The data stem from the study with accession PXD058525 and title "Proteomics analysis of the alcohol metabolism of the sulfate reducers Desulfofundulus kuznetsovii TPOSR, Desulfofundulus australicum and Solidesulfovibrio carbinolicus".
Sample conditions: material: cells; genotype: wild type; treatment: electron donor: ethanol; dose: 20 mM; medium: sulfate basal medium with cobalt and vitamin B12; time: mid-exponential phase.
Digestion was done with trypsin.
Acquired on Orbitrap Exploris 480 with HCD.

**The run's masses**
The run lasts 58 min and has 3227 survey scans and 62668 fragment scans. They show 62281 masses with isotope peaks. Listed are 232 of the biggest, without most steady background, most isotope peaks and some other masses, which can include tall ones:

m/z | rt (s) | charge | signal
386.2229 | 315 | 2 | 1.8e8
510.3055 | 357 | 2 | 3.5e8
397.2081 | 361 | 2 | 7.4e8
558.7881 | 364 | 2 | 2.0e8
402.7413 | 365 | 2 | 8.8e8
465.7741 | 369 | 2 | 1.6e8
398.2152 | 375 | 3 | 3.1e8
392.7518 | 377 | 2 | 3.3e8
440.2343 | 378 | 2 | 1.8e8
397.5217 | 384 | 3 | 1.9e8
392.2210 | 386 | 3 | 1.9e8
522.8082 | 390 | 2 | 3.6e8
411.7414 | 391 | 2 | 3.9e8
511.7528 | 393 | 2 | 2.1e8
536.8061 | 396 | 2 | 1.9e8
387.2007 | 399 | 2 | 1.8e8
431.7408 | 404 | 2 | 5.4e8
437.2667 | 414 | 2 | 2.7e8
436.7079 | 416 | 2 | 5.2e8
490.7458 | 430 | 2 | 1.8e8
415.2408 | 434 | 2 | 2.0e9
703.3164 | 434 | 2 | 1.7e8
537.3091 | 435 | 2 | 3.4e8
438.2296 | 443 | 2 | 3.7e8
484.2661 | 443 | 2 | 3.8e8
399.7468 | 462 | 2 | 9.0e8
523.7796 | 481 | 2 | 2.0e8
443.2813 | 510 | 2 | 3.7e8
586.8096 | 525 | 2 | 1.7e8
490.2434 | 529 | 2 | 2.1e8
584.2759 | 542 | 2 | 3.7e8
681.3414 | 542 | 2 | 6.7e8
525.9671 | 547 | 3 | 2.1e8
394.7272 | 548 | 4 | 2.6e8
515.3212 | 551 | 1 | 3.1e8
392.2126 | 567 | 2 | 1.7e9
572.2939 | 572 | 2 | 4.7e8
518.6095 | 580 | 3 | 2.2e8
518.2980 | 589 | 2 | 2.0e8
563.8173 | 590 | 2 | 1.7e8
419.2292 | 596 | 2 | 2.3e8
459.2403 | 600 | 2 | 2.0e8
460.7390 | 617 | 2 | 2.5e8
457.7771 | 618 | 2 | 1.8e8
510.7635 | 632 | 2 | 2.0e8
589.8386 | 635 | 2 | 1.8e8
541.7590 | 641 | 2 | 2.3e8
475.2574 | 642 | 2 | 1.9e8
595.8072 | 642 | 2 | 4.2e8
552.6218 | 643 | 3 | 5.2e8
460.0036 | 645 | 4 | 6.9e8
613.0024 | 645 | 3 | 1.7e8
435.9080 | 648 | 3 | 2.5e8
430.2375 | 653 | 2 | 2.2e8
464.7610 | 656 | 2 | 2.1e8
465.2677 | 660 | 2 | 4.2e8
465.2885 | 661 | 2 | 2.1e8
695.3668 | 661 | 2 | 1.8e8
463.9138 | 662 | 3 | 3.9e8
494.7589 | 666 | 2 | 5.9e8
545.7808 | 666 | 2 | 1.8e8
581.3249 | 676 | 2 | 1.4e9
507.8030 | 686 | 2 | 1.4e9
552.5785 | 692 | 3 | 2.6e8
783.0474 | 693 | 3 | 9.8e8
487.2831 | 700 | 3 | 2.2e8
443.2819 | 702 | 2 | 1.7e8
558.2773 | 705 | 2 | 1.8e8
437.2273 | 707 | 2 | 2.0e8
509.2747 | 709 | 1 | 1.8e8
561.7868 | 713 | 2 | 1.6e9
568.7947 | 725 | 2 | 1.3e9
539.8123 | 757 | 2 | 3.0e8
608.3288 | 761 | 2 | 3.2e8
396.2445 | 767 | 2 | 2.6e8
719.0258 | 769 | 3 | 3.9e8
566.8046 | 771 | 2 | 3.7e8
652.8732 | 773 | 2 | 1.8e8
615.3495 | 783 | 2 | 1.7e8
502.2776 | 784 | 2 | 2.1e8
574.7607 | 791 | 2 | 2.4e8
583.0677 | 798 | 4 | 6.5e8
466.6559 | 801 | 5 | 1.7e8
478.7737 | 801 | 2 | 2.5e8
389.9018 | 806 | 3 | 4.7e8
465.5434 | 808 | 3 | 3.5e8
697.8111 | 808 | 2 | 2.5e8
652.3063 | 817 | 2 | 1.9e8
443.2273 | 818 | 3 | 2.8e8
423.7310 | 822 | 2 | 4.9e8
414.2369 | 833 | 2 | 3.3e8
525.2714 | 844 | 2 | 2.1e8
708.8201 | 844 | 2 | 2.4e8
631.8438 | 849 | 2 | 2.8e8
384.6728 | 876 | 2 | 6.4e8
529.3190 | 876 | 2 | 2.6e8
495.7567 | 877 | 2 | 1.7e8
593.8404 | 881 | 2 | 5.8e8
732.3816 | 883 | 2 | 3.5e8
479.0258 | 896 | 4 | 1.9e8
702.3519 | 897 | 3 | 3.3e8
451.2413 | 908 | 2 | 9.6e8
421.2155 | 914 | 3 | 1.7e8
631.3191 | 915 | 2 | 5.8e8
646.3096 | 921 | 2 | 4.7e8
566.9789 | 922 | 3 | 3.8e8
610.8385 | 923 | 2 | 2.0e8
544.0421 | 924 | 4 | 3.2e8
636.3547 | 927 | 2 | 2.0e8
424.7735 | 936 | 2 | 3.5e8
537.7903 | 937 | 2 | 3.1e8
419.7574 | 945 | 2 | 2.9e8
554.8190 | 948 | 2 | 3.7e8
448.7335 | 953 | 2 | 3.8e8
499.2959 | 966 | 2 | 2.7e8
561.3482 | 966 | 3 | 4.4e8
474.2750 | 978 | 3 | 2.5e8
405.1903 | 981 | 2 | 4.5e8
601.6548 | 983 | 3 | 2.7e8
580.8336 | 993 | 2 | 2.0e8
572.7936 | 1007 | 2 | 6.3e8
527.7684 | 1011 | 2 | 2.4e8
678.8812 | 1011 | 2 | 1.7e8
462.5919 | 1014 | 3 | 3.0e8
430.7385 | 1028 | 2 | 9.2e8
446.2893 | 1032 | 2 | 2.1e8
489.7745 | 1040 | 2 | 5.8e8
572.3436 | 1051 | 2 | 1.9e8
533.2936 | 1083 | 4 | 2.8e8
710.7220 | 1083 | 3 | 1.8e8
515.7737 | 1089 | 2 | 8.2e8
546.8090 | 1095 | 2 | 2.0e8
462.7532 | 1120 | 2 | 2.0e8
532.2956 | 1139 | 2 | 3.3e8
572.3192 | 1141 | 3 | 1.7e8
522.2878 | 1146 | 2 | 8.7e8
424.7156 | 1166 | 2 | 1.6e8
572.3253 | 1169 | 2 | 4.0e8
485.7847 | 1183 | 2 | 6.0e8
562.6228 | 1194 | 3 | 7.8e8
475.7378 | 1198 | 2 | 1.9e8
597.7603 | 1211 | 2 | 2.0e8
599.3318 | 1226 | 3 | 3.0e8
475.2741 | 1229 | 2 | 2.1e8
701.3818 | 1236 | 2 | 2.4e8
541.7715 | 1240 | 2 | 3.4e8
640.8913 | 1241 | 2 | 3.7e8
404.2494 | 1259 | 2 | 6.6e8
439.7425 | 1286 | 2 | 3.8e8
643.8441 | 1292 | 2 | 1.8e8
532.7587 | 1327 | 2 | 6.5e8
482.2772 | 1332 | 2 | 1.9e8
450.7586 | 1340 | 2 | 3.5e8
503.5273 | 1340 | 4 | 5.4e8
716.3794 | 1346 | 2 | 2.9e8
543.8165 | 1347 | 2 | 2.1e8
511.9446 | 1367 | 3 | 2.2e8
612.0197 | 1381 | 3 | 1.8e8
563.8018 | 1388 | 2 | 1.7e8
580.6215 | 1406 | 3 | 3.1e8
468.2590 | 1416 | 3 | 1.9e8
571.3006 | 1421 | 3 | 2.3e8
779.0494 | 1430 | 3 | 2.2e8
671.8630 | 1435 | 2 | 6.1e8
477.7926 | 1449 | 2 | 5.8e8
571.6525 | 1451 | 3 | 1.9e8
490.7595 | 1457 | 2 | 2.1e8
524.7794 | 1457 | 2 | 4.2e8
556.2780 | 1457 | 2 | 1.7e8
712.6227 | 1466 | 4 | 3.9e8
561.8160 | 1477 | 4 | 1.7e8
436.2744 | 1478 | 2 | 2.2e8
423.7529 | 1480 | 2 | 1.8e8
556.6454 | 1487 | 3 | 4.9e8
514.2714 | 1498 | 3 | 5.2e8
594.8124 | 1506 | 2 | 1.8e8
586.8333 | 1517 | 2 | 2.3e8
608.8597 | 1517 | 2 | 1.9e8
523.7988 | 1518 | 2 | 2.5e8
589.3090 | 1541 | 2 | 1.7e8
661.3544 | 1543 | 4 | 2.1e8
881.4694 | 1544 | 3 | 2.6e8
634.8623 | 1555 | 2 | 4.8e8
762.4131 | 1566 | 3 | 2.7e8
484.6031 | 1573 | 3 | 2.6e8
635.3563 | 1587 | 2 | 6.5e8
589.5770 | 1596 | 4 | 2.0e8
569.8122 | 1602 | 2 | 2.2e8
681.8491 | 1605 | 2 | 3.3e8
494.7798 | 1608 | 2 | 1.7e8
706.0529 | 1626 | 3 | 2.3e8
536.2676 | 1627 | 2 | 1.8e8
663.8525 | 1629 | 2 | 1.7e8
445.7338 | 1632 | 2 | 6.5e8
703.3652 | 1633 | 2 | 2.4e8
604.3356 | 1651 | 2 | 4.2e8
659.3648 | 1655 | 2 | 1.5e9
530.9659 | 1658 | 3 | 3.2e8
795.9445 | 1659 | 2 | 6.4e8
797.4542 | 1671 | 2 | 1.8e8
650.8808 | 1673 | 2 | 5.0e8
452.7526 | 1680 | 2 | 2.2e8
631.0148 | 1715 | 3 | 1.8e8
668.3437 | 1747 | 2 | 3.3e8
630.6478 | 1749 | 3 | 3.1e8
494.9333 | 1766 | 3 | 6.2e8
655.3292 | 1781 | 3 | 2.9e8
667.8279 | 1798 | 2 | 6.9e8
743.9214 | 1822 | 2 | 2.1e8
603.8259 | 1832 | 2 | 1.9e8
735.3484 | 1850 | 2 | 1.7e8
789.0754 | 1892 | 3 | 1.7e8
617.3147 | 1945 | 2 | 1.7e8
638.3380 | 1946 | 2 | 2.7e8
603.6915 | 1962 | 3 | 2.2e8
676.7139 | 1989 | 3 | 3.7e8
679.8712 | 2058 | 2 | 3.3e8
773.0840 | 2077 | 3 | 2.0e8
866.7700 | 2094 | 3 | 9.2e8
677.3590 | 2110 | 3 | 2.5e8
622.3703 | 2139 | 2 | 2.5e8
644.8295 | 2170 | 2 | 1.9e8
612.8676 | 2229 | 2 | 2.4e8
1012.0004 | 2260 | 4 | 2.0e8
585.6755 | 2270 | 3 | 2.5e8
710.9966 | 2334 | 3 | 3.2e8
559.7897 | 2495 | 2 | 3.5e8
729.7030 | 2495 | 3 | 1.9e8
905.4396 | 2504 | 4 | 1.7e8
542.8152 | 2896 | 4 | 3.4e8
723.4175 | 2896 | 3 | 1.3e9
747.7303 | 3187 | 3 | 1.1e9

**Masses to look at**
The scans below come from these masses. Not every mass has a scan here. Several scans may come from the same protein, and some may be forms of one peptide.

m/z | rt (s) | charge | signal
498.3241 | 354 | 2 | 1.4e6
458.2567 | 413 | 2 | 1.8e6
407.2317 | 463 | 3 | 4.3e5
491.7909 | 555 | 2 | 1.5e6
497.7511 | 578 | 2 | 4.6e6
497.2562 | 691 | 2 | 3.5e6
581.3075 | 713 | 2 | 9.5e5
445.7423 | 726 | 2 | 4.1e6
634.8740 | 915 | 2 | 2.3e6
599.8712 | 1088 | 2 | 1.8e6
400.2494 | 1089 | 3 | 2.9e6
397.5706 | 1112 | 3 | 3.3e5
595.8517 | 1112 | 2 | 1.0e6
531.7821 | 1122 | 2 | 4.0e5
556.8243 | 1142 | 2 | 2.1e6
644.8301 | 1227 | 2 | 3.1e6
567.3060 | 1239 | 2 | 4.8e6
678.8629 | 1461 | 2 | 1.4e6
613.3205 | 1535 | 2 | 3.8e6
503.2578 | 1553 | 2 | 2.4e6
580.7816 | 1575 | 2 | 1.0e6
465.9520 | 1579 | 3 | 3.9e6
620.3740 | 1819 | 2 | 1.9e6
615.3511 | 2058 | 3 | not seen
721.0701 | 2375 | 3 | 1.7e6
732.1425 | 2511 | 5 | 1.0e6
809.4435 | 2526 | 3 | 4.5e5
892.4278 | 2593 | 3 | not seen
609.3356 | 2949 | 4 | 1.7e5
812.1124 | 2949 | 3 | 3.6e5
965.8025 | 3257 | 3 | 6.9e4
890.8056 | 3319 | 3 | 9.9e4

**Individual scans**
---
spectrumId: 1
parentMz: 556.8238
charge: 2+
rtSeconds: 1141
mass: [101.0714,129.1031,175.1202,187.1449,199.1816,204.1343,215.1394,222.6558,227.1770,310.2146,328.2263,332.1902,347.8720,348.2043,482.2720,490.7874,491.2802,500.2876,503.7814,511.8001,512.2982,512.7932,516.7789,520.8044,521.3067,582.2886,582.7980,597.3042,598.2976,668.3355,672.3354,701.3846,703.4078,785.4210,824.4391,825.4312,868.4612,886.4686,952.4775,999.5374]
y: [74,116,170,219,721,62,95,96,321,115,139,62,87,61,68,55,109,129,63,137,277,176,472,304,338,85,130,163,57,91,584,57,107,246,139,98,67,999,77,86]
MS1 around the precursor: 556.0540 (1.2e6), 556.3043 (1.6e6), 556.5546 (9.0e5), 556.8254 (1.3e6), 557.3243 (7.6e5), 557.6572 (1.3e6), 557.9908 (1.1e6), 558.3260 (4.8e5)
ID: IITIDGPAGAGK, very high
From: Cytidylate kinase (cmk, A0A4P6HME4, Solidesulfovibrio carbinolicus)
Fragment annotation:
y10+: 886.4686
a2+: 199.1816
y8+: 672.3354
b2+: 227.1770
y9+: 785.4210
internal IT-CO: 187.1449
b3+: 328.2263
y6+: 500.2876
y1-H2O+: 129.1031
b3-H2O+: 310.2146
y11-H2O++: 491.2802
internal IT: 215.1394
y11+: 999.5374
y10-H2O+: 868.4612
y4+: 332.1902
y2+: 204.1343

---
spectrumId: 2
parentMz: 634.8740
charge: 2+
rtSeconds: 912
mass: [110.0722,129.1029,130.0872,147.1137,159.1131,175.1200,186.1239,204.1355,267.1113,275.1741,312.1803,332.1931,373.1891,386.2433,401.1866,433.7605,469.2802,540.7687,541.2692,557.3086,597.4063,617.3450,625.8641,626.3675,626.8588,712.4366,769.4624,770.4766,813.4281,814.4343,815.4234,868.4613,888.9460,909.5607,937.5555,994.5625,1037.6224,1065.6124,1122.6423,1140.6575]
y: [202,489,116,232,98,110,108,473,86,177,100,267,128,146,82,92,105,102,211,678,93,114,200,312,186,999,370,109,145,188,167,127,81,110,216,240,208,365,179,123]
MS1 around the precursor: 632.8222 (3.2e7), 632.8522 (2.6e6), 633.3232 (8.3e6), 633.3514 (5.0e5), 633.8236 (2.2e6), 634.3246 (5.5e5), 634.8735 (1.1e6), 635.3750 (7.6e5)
ID: RIITIDGPAGAGK, very high
From: Cytidylate kinase (cmk, A0A4P6HME4, Solidesulfovibrio carbinolicus)
Fragment annotation:
b6+: 712.4366
y7+: 557.3086
y1-H2O+: 129.1029
y2+: 204.1355
b7+: 769.4624
b11+: 1065.6124
prec-NH3++: 626.3675
y4+: 332.1931
b10+: 994.5625
y1+: 147.1137
b9+: 937.5555
a11+: 1037.6224
prec-H2O++: 625.8641
b12+: 1122.6423
y3+: 275.1741
y10-H2O+: 868.4613
y1-NH3+: 130.0872
a9+: 909.5607
y2-H2O+: 186.1239
b9++: 469.2802
b5+: 597.4063
b8++: 433.7605

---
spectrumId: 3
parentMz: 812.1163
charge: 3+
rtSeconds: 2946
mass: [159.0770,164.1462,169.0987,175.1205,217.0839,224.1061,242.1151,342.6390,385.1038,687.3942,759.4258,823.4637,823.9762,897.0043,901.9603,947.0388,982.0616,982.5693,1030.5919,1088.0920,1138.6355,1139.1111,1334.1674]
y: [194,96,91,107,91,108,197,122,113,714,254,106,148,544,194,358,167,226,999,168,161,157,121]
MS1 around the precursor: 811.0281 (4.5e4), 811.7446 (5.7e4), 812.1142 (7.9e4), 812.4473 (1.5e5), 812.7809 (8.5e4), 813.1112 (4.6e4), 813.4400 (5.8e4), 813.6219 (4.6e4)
ID: GTTDPAVFKEILREELAEIFR, high
From: Signal recognition particle receptor FtsY (ftsY, A0A4P6HQR4, Solidesulfovibrio carbinolicus)
Fragment annotation:
y17++: 1030.5919
y14++: 897.0043
y12++: 759.4258
y16++ iso1: 982.5693
b3-H2O+: 242.1151
b2+: 159.0770
y18++: 1088.0920
y16++: 982.0616
y19++: 1138.6355
y1+: 175.1205
y13++: 823.4637
internal PA: 169.0987
internal TD: 217.0839

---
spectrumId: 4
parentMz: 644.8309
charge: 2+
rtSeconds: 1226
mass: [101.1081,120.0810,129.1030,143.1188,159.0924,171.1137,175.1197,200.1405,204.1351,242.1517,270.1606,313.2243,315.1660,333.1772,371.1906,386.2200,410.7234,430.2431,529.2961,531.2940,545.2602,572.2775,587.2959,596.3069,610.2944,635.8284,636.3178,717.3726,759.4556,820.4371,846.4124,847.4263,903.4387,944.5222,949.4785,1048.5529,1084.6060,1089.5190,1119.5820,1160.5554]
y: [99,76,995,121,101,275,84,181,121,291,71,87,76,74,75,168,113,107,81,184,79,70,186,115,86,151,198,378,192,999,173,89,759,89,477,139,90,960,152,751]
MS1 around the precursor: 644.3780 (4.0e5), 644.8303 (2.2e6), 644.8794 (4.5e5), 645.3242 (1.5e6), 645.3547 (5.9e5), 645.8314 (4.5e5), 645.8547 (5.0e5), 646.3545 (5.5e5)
ID: KAWGEWTASRP, very high
From: Methylenetetrahydrofolate--tRNA-(uracil-5-)-methyltransferase TrmFO (trmFO, A0A4P6HJ63, Solidesulfovibrio carbinolicus)
Fragment annotation:
y9+: 1089.5190
y8+: 903.4387
y10+: 1160.5554
y6+: 717.3726
prec-NH3++: 636.3178
b10++: 587.2959
y5+: 531.2940
b2+: 200.1405
y7+: 846.4124
b3+: 386.2200
prec-H2O++: 635.8284
y4+: 430.2431
imm W: 159.0924
a1+: 101.1081
y9++: 545.2602
Likely interfering peptide: VAAVEPLNGYTR/2 at m/z 645.35, with b2+ 171.1137, y1+ 175.1197, b3+ 242.1517, y5+ 610.2944, y7+ 820.4371, y8+ 949.4785, y9+ 1048.5529, y10+ 1119.5820

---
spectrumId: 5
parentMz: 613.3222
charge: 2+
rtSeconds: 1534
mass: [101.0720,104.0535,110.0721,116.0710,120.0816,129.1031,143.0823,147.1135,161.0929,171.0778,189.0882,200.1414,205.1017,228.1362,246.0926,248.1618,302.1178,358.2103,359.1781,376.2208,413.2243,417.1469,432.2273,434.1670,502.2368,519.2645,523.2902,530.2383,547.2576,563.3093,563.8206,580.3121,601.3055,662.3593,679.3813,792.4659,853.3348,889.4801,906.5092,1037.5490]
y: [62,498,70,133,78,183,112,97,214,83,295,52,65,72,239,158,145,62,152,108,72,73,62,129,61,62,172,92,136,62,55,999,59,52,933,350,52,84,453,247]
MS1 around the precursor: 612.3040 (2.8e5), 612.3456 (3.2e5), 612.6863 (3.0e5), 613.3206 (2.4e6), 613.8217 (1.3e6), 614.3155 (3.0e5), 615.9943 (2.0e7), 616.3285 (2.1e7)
ID: STMNLVGFQTK, very high
From: Methylenetetrahydrofolate--tRNA-(uracil-5-)-methyltransferase TrmFO (trmFO, A0A4P6HJ63, Solidesulfovibrio carbinolicus)
Fragment annotation:
y5+: 580.3121
y6+: 679.3813
imm M: 104.0535
y8+: 906.5092
y7+: 792.4659
b2+: 189.0882
y9+: 1037.5490
internal MN: 246.0926
a2+: 161.0929
y1-H2O+: 129.1031
y4+: 523.2902
y2+: 248.1618
internal MNL: 359.1781
b3-H2O+: 302.1178
b5+: 547.2576
y3+: 376.2208
y1+: 147.1135
y8-NH3+: 889.4801
b2-H2O+: 171.0778
imm F: 120.0816
b4-NH3+: 417.1469
internal NL: 228.1362
a5+: 519.2645
internal VGFQ: 432.2273
imm Q: 101.0720
y3-H2O+: 358.2103
internal NL-CO: 200.1414
y6-NH3+: 662.3593

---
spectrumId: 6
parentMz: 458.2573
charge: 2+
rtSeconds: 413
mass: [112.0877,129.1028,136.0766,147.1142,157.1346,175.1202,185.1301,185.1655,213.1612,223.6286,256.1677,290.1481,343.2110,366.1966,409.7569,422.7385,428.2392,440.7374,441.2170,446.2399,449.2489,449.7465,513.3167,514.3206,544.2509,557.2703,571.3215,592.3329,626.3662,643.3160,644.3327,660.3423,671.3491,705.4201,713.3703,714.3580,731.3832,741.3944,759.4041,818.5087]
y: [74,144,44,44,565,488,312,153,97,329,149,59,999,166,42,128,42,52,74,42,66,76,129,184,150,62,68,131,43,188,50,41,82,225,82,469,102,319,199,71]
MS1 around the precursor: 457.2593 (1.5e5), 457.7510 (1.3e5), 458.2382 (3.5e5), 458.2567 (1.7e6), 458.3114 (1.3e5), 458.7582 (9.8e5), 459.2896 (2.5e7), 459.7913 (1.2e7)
ID: ALAVDRDR, very high
From: Methylenetetrahydrofolate--tRNA-(uracil-5-)-methyltransferase TrmFO (trmFO, A0A4P6HJ63, Solidesulfovibrio carbinolicus)
Fragment annotation:
a2+: 157.1346
y1+: 175.1202
y6-NH3+: 714.3580
b7+: 741.3944
b2+: 185.1301
y5-NH3+: 643.3160
y6++: 366.1966
y4-NH3+: 544.2509
b3+: 256.1677
y7++: 422.7385
y6+: 731.3832
y6-H2O+: 713.3703
prec-NH3++: 449.7465
imm R-NH3: 112.0877
prec-H2O++: 449.2489
y2+: 290.1481
b6+: 626.3662
y3-H2O+: 428.2392
y5+: 660.3423

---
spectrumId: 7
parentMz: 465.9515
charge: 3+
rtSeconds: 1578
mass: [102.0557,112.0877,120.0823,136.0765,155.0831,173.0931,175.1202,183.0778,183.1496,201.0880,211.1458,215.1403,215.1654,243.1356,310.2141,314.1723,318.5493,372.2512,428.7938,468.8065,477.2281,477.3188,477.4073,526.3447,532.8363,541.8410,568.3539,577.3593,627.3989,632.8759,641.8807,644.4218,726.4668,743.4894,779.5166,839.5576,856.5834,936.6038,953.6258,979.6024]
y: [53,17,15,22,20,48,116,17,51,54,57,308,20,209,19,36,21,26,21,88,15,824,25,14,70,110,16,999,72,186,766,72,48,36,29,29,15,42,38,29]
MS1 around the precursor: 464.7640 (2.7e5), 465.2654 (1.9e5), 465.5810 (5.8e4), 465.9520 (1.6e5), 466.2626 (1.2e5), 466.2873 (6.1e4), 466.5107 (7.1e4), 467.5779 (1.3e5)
ID: IEAEPLVTLVRR, very high
From: Methylenetetrahydrofolate--tRNA-(uracil-5-)-methyltransferase TrmFO (trmFO, A0A4P6HJ63, Solidesulfovibrio carbinolicus)
Fragment annotation:
y10++: 577.3593
y8++: 477.3188
y11++: 641.8807
a2+: 215.1403
b2+: 243.1356
y11-H2O++: 632.8759
y1+: 175.1202
y9++: 541.8410
y8-NH3++: 468.8065
y5+: 644.4218
y5-NH3+: 627.3989
y9-H2O++: 532.8363
internal PL: 211.1458
internal EA: 201.0880
imm E: 102.0557
internal PL-CO: 183.1496
internal EA-CO: 173.0931
y6-NH3+: 726.4668
y8-NH3+: 936.6038
y8+: 953.6258
y6+: 743.4894
b3+: 314.1723
y7-NH3+: 839.5576
y6++: 372.2512
y7++: 428.7938
internal PLV: 310.2141
internal EA-H2O: 183.0778
imm R-NH3: 112.0877
y10-H2O++: 568.3539
y7+: 856.5834
y4-NH3+: 526.3447

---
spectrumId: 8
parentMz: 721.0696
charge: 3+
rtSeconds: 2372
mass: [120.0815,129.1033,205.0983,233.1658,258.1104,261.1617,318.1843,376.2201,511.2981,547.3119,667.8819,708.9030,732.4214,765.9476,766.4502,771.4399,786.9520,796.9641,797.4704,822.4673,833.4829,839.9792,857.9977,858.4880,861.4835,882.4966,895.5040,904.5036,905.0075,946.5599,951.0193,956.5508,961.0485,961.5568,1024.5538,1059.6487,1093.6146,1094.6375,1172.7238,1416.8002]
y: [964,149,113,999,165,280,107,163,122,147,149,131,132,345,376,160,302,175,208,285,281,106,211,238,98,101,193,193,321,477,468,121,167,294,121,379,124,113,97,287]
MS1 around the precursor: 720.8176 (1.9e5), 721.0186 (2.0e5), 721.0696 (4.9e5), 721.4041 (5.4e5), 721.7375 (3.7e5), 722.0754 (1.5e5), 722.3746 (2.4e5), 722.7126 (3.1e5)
ID: LFGEAAGVDEIILTKLDGTAK, very high
From: Signal recognition particle receptor FtsY (ftsY, A0A4P6HQR4, Solidesulfovibrio carbinolicus)
Fragment annotation:
a2+: 233.1658
imm F: 120.0815
y9+: 946.5599
y19++: 951.0193
y10+: 1059.6487
y15++: 786.9520
y13+: 1416.8002
y16++: 822.4673
y8+: 833.4829
b2+: 261.1617
y17++: 857.9977
internal GEA: 258.1104
y4+: 376.2201
y1-H2O+: 129.1033
y7+: 732.4214
y13++: 708.9030
y20++: 1024.5538
internal FG: 205.0983
b3+: 318.1843
y11+: 1172.7238

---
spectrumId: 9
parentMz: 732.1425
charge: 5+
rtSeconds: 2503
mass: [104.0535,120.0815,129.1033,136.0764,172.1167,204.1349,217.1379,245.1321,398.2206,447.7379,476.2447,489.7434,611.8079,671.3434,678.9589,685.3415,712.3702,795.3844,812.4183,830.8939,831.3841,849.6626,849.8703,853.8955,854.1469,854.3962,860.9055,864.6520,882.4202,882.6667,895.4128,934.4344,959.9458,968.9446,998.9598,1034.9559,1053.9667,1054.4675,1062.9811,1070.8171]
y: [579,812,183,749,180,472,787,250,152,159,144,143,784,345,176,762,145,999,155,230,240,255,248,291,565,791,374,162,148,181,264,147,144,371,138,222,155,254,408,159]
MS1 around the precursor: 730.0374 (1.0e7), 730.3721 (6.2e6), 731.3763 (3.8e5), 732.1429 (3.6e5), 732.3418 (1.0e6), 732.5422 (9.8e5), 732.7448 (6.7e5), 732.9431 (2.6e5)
ID: none found

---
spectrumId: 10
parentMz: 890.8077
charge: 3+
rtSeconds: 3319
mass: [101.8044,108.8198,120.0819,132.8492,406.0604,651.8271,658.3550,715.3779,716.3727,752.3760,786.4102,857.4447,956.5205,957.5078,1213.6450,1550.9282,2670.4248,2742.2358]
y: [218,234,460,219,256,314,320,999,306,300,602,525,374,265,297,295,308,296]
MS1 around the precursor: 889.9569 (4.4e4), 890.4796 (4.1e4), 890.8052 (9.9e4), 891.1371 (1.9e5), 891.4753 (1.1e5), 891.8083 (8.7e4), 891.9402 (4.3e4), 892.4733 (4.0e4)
ID: EIMGLSDPALAGFEAIVVAAGPLASDR, low
From: Methylenetetrahydrofolate--tRNA-(uracil-5-)-methyltransferase TrmFO (trmFO, A0A4P6HJ63, Solidesulfovibrio carbinolicus), if the peptide is right
Fragment annotation:
y7+: 715.3779
y8+: 786.4102
y9+: 857.4447
imm F: 120.0819
y10+: 956.5205
y6+: 658.3550

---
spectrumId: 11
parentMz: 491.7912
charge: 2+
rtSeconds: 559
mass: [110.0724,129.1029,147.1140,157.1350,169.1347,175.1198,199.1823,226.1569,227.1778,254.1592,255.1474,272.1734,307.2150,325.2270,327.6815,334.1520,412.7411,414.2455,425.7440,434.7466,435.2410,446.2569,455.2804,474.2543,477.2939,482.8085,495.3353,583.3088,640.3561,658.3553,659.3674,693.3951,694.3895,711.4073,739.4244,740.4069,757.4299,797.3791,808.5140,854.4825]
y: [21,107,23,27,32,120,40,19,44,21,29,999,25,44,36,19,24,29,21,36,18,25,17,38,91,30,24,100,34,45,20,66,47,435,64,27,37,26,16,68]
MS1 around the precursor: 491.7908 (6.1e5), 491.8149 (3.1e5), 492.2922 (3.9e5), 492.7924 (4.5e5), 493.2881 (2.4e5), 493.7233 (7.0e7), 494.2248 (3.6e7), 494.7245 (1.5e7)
ID: KPVGLTDPR, very high
From: Methylenetetrahydrofolate--tRNA-(uracil-5-)-methyltransferase TrmFO (trmFO, A0A4P6HJ63, Solidesulfovibrio carbinolicus)
Fragment annotation:
y2+: 272.1734
b7+: 711.4073
y1+: 175.1198
y8+: 854.4825
b7-H2O+: 693.3951
y7-H2O+: 739.4244
b7-NH3+: 694.3895
y6+: 658.3553
b3+: 325.2270
y7+: 757.4299
y6-H2O+: 640.3561
y2-NH3+: 255.1474
y7-NH3+: 740.4069
b3-H2O+: 307.2150
b5+: 495.3353
b2+: 226.1569

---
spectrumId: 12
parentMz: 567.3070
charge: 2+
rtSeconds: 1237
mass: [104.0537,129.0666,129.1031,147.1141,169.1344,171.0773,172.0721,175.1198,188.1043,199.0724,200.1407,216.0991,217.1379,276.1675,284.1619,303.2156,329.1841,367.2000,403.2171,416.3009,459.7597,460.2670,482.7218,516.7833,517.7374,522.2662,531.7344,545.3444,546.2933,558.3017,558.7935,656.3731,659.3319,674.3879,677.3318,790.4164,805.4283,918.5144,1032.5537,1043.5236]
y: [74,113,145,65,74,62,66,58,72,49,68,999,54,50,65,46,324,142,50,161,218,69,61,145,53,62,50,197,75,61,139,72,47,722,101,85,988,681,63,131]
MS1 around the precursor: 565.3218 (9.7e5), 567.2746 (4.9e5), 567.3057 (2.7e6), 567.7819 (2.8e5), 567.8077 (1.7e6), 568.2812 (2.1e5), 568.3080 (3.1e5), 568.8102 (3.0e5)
ID: TNLMEELRK, very high
From: Signal recognition particle receptor FtsY (ftsY, A0A4P6HQR4, Solidesulfovibrio carbinolicus)
Fragment annotation:
b2+: 216.0991
y6+: 805.4283
y5+: 674.3879
y7+: 918.5144
b3+: 329.1841
y7++: 459.7597
y4+: 545.3444
y3+: 416.3009
y8++: 516.7833
y1-H2O+: 129.1031
prec-NH3++: 558.7935
imm M: 104.0537
a2+: 188.1043
y5-H2O+: 656.3731
y1+: 147.1141
y8+: 1032.5537
prec-H2O++: 558.3017
y6++: 403.2171
b2-NH3+: 199.0724
y2+: 303.2156

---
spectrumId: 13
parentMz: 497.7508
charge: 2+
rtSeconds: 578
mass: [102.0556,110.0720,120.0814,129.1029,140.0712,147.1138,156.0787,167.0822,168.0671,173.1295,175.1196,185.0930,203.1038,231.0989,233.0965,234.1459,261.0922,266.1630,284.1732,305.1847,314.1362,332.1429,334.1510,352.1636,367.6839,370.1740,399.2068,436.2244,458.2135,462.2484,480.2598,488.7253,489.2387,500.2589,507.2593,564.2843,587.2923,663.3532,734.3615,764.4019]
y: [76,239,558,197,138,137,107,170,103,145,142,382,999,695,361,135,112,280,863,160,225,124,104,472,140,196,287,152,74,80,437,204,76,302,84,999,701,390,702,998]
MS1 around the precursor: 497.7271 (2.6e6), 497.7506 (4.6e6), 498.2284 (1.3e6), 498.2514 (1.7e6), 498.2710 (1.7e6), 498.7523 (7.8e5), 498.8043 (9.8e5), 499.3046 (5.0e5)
ID: TETVGAMASK, very high
From: Cytidylate kinase (cmk, A0A4P6HME4, Solidesulfovibrio carbinolicus)
Fragment annotation:
a2+: 203.1038
y6+: 564.2843
y8+: 764.4019
b2+: 231.0989
y7+: 663.3532
b3-H2O+: 314.1362
y1-H2O+: 129.1029
y3+: 305.1847
y4+: 436.2244
y1+: 147.1138
y2+: 234.1459
y5+: 507.2593
imm E: 102.0556
prec-NH3++: 489.2387

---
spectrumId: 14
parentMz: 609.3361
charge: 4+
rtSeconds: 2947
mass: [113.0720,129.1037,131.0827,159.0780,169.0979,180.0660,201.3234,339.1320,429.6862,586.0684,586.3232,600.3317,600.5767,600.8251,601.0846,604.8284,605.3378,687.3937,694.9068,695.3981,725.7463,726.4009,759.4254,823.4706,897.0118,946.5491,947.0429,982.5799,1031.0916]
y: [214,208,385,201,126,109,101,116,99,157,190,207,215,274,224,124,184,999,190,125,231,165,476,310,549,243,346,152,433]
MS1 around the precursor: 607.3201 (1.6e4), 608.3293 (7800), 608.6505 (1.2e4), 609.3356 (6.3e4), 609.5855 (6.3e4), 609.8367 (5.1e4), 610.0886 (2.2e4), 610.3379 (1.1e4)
Same neutral mass as scan 3, at another charge and at about the same time. The peaks in common include that scan's b2+, y12++, y13++ and y14++.
ID: GTTDPAVFKEILREELAEIFR, high
From: Signal recognition particle receptor FtsY (ftsY, A0A4P6HQR4, Solidesulfovibrio carbinolicus)
Fragment annotation:
y17+++: 687.3937
y14++: 897.0118
y12++: 759.4254
a2+: 131.0827
y15++ iso1: 947.0429
y13++: 823.4706
y15++: 946.5491
y18+++: 725.7463
b2+: 159.0780
y11++: 694.9068
internal PA: 169.0979
prec-H2O++++: 604.8284

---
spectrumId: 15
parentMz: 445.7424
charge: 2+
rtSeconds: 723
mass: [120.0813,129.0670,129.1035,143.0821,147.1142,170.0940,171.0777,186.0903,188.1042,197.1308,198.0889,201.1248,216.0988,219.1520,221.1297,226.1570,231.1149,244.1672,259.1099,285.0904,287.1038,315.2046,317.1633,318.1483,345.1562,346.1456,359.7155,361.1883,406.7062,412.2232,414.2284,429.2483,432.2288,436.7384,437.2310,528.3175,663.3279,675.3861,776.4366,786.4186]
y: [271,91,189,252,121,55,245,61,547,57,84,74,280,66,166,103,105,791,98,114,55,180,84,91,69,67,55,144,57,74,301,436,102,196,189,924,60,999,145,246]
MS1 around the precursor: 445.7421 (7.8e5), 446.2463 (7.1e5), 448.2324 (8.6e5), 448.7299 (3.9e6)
ID: NTFVNAPK, very high
From: Methylenetetrahydrofolate--tRNA-(uracil-5-)-methyltransferase TrmFO (trmFO, A0A4P6HJ63, Solidesulfovibrio carbinolicus)
Fragment annotation:
y6+: 675.3861
y5+: 528.3175
y2+: 244.1672
a2+: 188.1042
y4+: 429.2483
b2+: 216.0988
imm F: 120.0813
prec-H2O++: 436.7384
prec-NH3++: 437.2310
y1-H2O+: 129.1035
y3+: 315.2046
y7+: 776.4366
internal FVN: 361.1883
y1+: 147.1142
y2-H2O+: 226.1570
internal FVNA: 432.2288
b2-H2O+: 198.0889
y4-NH3+: 412.2232
b3-H2O+: 345.1562
b3-NH3+: 346.1456
internal NA: 186.0903

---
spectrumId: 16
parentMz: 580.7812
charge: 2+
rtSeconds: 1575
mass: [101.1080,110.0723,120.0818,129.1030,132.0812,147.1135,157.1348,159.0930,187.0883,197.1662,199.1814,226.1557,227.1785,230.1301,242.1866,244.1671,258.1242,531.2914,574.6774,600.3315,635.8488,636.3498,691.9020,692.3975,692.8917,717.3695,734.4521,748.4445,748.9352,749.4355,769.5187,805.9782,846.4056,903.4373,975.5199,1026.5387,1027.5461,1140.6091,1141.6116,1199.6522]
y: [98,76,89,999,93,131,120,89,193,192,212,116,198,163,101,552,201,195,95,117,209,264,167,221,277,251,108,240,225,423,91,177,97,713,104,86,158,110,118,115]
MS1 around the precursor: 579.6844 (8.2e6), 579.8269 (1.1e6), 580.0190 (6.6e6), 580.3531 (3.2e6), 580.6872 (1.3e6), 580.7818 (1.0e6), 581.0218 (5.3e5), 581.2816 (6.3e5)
Compared with scan 4, the neutral mass is about 128.10 Da lighter. Recurring here: scan 4's y5+, y6+, y7+ and y8+. Shifted by that mass: that scan's b3+ to 258.1242 (b2+ here).
ID: AWGEWTASRP, high
From: Methylenetetrahydrofolate--tRNA-(uracil-5-)-methyltransferase TrmFO (trmFO, A0A4P6HJ63, Solidesulfovibrio carbinolicus)
Fragment annotation:
y8+: 903.4373
y6+: 717.3695
b2+: 258.1242
y5+: 531.2914
a2+: 230.1301
y7+: 846.4056
imm W: 159.0930

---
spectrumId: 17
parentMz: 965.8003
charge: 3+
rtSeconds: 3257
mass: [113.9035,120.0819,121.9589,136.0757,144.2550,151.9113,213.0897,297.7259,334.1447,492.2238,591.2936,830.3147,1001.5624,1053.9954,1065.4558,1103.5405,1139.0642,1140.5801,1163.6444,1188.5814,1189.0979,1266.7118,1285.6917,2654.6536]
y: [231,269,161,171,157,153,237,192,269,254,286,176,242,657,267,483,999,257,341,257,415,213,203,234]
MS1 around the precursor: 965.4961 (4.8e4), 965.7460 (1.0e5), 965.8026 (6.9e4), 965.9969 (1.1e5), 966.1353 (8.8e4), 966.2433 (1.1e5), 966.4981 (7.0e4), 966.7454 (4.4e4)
ID: FADWVAVMEYDEVELFRSELQYR, low
From: Signal recognition particle receptor FtsY (ftsY, A0A4P6HQR4, Solidesulfovibrio carbinolicus), if the peptide is right
Fragment annotation:
y18++: 1139.0642
y16++: 1053.9954
y17++: 1103.5405
b3+: 334.1447
imm F: 120.0819
y19++: 1188.5814
imm Y: 136.0757

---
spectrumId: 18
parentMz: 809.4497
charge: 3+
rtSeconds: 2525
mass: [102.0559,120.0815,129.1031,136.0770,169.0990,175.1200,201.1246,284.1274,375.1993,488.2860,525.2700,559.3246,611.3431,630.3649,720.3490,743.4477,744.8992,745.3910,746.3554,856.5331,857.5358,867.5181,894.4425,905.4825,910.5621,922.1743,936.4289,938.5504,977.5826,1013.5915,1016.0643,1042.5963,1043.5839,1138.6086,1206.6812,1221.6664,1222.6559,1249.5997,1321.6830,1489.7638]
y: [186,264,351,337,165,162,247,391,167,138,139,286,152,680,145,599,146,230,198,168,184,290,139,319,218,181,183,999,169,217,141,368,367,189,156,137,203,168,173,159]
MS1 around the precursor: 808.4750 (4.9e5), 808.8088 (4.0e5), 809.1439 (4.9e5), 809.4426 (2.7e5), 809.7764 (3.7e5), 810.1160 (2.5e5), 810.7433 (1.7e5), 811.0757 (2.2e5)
ID: VRQLEALGAPADYGEILAAIEAR, high
From: Cytidylate kinase (cmk, A0A4P6HME4, Solidesulfovibrio carbinolicus)
Fragment annotation:
b9+: 938.5504
y6+: 630.3649
y7+: 743.4477
internal PAD: 284.1274
y10+: 1042.5963
imm Y: 136.0770
b8+: 867.5181
y5+: 559.3246
b2-NH3++: 120.0815
imm E: 102.0559
y8+ iso1: 857.5358
y8+: 856.5331
y3+: 375.1993
internal AP: 169.0990
y1+: 175.1200
b12++: 611.3431
y14++: 744.8992
y4+: 488.2860
b12+: 1221.6664

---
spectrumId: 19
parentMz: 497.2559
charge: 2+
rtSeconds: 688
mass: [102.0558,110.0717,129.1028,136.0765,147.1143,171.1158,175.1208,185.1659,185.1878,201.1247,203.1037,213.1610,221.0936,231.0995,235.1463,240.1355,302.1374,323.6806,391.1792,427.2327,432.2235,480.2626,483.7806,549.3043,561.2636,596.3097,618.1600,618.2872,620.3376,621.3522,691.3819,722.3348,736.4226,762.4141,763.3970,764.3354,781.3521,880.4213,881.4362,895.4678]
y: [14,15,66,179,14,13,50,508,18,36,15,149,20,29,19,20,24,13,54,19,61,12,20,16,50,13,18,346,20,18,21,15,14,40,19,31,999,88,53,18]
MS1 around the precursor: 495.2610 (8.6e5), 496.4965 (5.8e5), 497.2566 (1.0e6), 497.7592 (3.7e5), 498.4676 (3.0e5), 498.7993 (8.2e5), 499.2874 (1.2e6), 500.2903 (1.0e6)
ID: LVYGEQER, very high
From: Methylenetetrahydrofolate--tRNA-(uracil-5-)-methyltransferase TrmFO (trmFO, A0A4P6HJ63, Solidesulfovibrio carbinolicus)
Fragment annotation:
y6+: 781.3521
a2+: 185.1659
y5+: 618.2872
imm Y: 136.0765
b2+: 213.1610
y7+: 880.4213
y3+: 432.2235
y6++: 391.1792
y4+: 561.2636
y1+: 175.1208
internal YG: 221.0936
imm E: 102.0558

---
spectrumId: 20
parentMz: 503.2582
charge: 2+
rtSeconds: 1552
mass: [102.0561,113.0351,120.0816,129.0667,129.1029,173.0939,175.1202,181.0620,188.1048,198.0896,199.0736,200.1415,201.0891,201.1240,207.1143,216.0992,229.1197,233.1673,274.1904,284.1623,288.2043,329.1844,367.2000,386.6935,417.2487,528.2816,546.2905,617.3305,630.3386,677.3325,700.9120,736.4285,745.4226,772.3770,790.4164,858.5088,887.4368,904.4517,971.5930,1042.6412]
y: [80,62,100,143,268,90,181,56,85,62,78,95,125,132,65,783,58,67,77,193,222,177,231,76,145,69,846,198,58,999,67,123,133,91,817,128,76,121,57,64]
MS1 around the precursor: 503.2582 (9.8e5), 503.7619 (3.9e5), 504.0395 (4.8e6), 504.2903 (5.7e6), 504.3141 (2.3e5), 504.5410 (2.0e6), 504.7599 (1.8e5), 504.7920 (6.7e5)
Compared with scan 12, the neutral mass is about 128.10 Da lighter. Shared peaks include scan 12's b2+ and b3+. Shifted by that mass: that scan's y2+ to 175.1202 (y1+ here), y3+ to 288.2043 (y2+ here), y4+ to 417.2487 (y3+ here), y5+ to 546.2905 (y4+ here), y6+ to 677.3325 (y5+ here).
ID: TNLMEELR, very high
From: Signal recognition particle receptor FtsY (ftsY, A0A4P6HQR4, Solidesulfovibrio carbinolicus)
Fragment annotation:
y5+: 677.3325
y4+: 546.2905
y6+: 790.4164
b2+: 216.0992
y2+: 288.2043
y1+: 175.1202
b3+: 329.1844
y3+: 417.2487
a2+: 188.1048
imm E: 102.0561
b2-NH3+: 199.0736
y7-NH3+: 887.4368
y4-H2O+: 528.2816
b2-H2O+: 198.0896
Likely interfering peptide: VEAELAEKTAILKDVEVR/4 at m/z 504.04, with b2+ 229.1197, y2+ 274.1904, y5+ 617.3305, y6+ 745.4226, y7+ 858.5088, y8+ 971.5930

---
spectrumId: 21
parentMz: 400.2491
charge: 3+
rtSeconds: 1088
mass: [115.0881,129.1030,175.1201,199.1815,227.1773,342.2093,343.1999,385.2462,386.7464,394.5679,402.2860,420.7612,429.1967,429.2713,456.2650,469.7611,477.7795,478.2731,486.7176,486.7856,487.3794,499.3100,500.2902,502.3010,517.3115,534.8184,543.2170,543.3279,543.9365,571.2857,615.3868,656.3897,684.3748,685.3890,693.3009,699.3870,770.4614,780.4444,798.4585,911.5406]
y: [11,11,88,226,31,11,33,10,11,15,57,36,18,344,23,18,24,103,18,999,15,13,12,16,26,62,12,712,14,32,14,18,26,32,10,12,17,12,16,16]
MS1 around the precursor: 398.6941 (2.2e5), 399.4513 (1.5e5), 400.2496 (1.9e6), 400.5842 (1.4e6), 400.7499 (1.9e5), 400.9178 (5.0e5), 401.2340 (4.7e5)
ID: LLDALRDKVR, very high
From: Signal recognition particle receptor FtsY (ftsY, A0A4P6HQR4, Solidesulfovibrio carbinolicus)
Fragment annotation:
y8++: 486.7856
y9++: 543.3279
y7++: 429.2713
a2+: 199.1815
y8-NH3++: 478.2731
y1+: 175.1201
y9-NH3++: 534.8184
y3+: 402.2860
y7-NH3++: 420.7612
internal DKV: 343.1999
b2+: 227.1773
y4+: 517.3115
y8-H2O++: 477.7795
y5-NH3+: 656.3897
y4-NH3+: 500.2902

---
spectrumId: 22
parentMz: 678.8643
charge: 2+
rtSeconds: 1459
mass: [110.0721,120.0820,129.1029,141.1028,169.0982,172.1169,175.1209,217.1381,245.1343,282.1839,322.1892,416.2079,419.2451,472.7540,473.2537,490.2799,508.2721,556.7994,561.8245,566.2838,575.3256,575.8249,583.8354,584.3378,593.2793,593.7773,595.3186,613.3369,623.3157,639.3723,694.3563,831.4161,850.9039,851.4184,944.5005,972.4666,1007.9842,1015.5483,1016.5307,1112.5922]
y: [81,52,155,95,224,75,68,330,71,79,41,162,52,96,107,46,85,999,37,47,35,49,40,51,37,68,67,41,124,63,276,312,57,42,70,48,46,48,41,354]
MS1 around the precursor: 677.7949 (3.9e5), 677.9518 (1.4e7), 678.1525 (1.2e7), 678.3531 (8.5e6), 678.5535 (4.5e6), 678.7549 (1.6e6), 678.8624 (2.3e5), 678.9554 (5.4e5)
ID: MIPALHAAEFTR, very high
From: Methylenetetrahydrofolate--tRNA-(uracil-5-)-methyltransferase TrmFO (trmFO, A0A4P6HJ63, Solidesulfovibrio carbinolicus)
Fragment annotation:
y10++: 556.7994
y10+: 1112.5922
a2+: 217.1381
y7+: 831.4161
y6+: 694.3563
internal PA: 169.0982
y7++: 416.2079
y5+: 623.3157
y8++ iso1: 473.2537
y8++: 472.7540
internal PA-CO: 141.1028
y9++: 508.2721
imm H: 110.0721
internal IPA: 282.1839
b2+: 245.1343
y8+: 944.5005
y1+: 175.1209
internal PALH: 419.2451
imm F: 120.0820
y9+: 1015.5483
internal PALHA: 490.2799
internal ALH: 322.1892
y11++: 613.3369

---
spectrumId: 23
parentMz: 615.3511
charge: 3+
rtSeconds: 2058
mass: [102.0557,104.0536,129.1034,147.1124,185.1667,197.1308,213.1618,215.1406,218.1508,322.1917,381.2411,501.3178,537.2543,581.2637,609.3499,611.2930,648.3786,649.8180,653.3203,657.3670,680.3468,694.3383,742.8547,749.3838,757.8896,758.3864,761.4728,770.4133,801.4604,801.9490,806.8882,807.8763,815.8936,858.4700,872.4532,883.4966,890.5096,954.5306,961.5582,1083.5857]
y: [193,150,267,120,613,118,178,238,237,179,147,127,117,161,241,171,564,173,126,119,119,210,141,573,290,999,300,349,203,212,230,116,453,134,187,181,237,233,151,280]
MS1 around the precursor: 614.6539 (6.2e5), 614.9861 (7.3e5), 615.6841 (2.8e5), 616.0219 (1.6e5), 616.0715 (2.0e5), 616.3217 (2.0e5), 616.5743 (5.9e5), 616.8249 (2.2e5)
ID: EILREELAEIFRTPK, very high
From: Signal recognition particle receptor FtsY (ftsY, A0A4P6HQR4, Solidesulfovibrio carbinolicus)
Fragment annotation:
y5+: 648.3786
b6+: 770.4133
y6+: 761.4728
b9+: 1083.5857
y1-H2O+: 129.1034
prec-H2O+++: 609.3499
a2+: 215.1406
y7+: 890.5096
b8+: 954.5306
y13++: 801.4604
a1+: 102.0557
b7+: 883.4966
y8+: 961.5582
y6++: 381.2411
y4+: 501.3178
y1+: 147.1124

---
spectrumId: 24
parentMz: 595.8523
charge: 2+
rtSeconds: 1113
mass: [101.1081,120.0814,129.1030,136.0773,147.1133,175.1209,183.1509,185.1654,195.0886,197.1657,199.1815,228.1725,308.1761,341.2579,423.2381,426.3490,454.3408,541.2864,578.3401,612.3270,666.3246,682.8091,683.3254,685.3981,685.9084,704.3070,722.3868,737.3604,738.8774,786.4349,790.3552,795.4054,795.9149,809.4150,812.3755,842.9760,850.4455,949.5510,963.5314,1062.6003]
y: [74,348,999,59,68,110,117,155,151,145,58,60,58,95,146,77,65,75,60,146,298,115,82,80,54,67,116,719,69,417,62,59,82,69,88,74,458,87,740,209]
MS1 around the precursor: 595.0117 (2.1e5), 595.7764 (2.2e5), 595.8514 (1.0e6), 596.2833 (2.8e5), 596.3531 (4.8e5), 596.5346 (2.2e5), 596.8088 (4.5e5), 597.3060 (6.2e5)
ID: KVLIAAGDTFR, very high
From: Signal recognition particle receptor FtsY (ftsY, A0A4P6HQR4, Solidesulfovibrio carbinolicus)
Fragment annotation:
y9+: 963.5314
y7+: 737.3604
y8+: 850.4455
imm F: 120.0814
y6+: 666.3246
y10+: 1062.6003
y3+: 423.2381
y1+: 175.1209
b3+: 341.2579
a4+: 426.3490
a1+: 101.1081
b4+: 454.3408
b2+: 228.1725

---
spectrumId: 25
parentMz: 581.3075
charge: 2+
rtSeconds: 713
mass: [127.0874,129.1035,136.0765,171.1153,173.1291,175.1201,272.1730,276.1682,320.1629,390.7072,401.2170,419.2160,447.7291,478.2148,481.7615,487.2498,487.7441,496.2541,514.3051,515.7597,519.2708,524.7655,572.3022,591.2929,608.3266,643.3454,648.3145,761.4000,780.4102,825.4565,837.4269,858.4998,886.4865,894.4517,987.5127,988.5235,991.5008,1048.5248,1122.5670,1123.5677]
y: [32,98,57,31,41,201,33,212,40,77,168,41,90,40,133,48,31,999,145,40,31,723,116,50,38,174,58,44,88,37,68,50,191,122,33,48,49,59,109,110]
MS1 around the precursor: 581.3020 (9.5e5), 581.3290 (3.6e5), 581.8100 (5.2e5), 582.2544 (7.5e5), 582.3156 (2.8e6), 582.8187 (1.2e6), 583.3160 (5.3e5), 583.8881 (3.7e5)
ID: LGPGGHELPER, very high
From: Cytidylate kinase (cmk, A0A4P6HME4, Solidesulfovibrio carbinolicus)
Fragment annotation:
y9++: 496.2541
y10++: 524.7655
y1+: 175.1201
y5+: 643.3454
y3+: 401.2170
y4+: 514.3051
y8+: 894.4517
prec-H2O++: 572.3022
y8++: 447.7291
y6+: 780.4102
y6++: 390.7072
y7+: 837.4269
y10+: 1048.5248
b7+: 648.3145
internal PGGHEL: 591.2929
y9+: 991.5008
y9-H2O++: 487.2498
b8+: 761.4000
y7++: 419.2160
y10-H2O++: 515.7597
y9-NH3++: 487.7441
b2+: 171.1153
b6+: 519.2708

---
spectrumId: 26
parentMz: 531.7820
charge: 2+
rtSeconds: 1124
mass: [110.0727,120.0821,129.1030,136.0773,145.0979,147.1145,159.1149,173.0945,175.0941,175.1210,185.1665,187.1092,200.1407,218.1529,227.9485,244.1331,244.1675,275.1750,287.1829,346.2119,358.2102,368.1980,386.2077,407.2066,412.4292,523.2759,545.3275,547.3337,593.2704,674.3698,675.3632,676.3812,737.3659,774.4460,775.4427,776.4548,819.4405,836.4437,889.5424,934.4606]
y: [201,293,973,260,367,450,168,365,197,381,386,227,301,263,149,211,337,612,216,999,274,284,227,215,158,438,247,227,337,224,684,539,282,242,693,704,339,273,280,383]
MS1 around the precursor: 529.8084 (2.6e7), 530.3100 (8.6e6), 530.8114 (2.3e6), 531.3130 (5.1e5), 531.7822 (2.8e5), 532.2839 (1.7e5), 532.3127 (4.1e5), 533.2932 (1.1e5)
ID: KDILADMEK, high
From: Uncharacterized protein (C3Y92_14035, A0A4P6HM76, Solidesulfovibrio carbinolicus)
Fragment annotation:
y1-H2O+: 129.1030
y1+: 147.1145
prec-NH3++: 523.2759
y8+: 934.4606
y7+: 819.4405
y5+: 593.2704
y3+: 407.2066
b2+: 244.1331

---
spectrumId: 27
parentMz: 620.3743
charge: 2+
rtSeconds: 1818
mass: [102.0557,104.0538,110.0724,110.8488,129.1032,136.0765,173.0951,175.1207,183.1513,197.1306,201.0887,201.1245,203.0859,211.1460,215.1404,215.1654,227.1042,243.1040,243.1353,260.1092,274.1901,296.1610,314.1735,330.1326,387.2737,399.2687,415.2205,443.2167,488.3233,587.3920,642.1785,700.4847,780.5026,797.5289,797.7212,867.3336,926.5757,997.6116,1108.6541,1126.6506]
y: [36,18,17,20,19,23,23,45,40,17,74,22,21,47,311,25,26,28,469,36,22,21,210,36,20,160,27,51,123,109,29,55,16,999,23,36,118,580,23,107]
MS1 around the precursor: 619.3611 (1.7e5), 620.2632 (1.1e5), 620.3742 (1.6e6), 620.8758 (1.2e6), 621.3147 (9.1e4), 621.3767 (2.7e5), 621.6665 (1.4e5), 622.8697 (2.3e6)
Compared with scan 7, this peptide measures about 156.10 Da lighter. Shared peaks include that scan's b2+, b3+ and y1+. Shifted by that mass, divided by the ion's charge: that scan's y5+ to 488.3233 (y4+ here), y6+ to 587.3920 (y5+ here), y7+ to 700.4847 (y6+ here), y8+ to 797.5289 (y7+ here), y8++ to 399.2687 (y7++ here).
ID: IEAEPLVTLVR, very high
From: Methylenetetrahydrofolate--tRNA-(uracil-5-)-methyltransferase TrmFO (trmFO, A0A4P6HJ63, Solidesulfovibrio carbinolicus)
Fragment annotation:
y7+: 797.5289
y9+: 997.6116
b2+: 243.1353
a2+: 215.1404
b3+: 314.1735
y7++: 399.2687
y4+: 488.3233
y8+: 926.5757
y5+: 587.3920
y10+: 1126.6506
internal EA: 201.0887
y6+: 700.4847
b4+: 443.2167
internal PL: 211.1460
y1+: 175.1207
internal PL-CO: 183.1513
imm E: 102.0557
internal EAE: 330.1326
a4+: 415.2205
internal EP: 227.1042
y10-H2O+: 1108.6541
internal EA-CO: 173.0951
internal VT: 201.1245
y2+: 274.1901
b3-H2O+: 296.1610
y3+: 387.2737
y7-NH3+: 780.5026

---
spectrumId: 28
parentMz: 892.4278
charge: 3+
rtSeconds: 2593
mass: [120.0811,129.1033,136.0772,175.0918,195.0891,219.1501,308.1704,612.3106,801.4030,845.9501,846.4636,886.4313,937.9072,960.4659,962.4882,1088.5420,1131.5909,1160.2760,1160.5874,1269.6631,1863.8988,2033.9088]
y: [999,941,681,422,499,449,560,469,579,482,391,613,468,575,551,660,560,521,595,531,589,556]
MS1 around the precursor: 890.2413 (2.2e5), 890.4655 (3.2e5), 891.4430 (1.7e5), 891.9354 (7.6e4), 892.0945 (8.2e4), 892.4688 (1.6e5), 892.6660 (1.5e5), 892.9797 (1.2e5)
ID: unidentified

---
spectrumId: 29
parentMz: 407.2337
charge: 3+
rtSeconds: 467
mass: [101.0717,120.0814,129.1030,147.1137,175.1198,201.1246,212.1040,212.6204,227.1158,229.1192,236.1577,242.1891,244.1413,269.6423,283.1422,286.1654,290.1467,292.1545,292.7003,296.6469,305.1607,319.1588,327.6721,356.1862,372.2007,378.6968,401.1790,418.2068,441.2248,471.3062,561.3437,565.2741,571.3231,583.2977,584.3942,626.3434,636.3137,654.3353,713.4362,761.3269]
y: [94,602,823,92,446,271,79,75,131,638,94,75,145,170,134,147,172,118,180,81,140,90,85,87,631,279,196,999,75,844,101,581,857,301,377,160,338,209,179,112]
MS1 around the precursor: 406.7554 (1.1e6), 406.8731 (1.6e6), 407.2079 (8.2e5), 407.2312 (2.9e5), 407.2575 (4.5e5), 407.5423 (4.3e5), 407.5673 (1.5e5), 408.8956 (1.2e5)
ID: KRGTTDPAVFK, high
From: Signal recognition particle receptor FtsY (ftsY, A0A4P6HQR4, Solidesulfovibrio carbinolicus)
Fragment annotation:
y1-H2O+: 129.1030
imm F: 120.0814
b7++: 378.6968
y5+: 561.3437
y1+: 147.1137
Likely interfering peptide: SRQPNAFQDR/3 at m/z 406.87, with y1+ 175.1198, b2+ 244.1413, y2+ 290.1467, b3+ 372.2007, y3+ 418.2068, y4+ 565.2741, b5+ 583.2977, y5+ 636.3137, b6+ 654.3353

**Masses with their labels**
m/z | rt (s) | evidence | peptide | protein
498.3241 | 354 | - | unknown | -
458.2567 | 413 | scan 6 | ALAVDRDR | trmFO
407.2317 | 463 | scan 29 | KRGTTDPAVFK | ftsY
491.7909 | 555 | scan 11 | KPVGLTDPR | trmFO
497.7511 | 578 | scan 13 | TETVGAMASK | cmk
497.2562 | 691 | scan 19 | LVYGEQER | trmFO
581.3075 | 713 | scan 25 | LGPGGHELPER | cmk
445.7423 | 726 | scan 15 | NTFVNAPK | trmFO
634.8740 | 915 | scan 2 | RIITIDGPAGAGK | cmk
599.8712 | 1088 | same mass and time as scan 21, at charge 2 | LLDALRDKVR | ftsY
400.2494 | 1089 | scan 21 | LLDALRDKVR | ftsY
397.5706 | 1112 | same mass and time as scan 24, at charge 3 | KVLIAAGDTFR | ftsY
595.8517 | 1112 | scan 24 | KVLIAAGDTFR | ftsY
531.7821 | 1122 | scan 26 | KDILADMEK | Uncharacterized protein (A0A4P6HM76)
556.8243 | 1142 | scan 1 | IITIDGPAGAGK | cmk
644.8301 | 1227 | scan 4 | KAWGEWTASRP | trmFO
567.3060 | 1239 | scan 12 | TNLMEELRK | ftsY
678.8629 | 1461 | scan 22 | MIPALHAAEFTR | trmFO
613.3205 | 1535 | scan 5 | STMNLVGFQTK | trmFO
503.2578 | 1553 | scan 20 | TNLMEELR | ftsY
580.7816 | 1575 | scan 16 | AWGEWTASRP | trmFO
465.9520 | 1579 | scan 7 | IEAEPLVTLVRR | trmFO
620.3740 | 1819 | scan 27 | IEAEPLVTLVR | trmFO
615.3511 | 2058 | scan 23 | EILREELAEIFRTPK | ftsY
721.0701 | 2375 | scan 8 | LFGEAAGVDEIILTKLDGTAK | ftsY
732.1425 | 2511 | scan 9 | unknown | -
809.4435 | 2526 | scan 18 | VRQLEALGAPADYGEILAAIEAR | cmk
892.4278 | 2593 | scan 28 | unknown | -
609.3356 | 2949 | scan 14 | GTTDPAVFKEILREELAEIFR | ftsY
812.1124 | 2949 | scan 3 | GTTDPAVFKEILREELAEIFR | ftsY
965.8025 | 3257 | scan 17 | FADWVAVMEYDEVELFRSELQYR (uncertain) | ftsY, if the peptide is right
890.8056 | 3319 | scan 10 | EIMGLSDPALAGFEAIVVAAGPLASDR (uncertain) | trmFO, if the peptide is right

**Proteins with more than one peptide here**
- Scans 1, 2, 13, 18 and 25: 5 peptides of Cytidylate kinase (cmk, A0A4P6HME4, Solidesulfovibrio carbinolicus). These scans cover residues 11-23, 52-62, 97-106 and 163-185 of its 229 residues.
- Scans 3, 8, 12, 14, 20, 21, 23, 24 and 29: 8 peptides of Signal recognition particle receptor FtsY (ftsY, A0A4P6HQR4, Solidesulfovibrio carbinolicus). These scans cover residues 235-270, 308-318, 376-384 and 418-438 of its 481 residues. Scan 17 may belong here too.
- Scans 4, 5, 6, 7, 11, 15, 16, 19, 22 and 27: 10 peptides of Methylenetetrahydrofolate--tRNA-(uracil-5-)-methyltransferase TrmFO (trmFO, A0A4P6HJ63, Solidesulfovibrio carbinolicus). These scans cover residues 91-98, 107-118, 249-257, 276-294, 298-309, 316-323 and 428-438 of its 438 residues. Scan 10 may belong here too.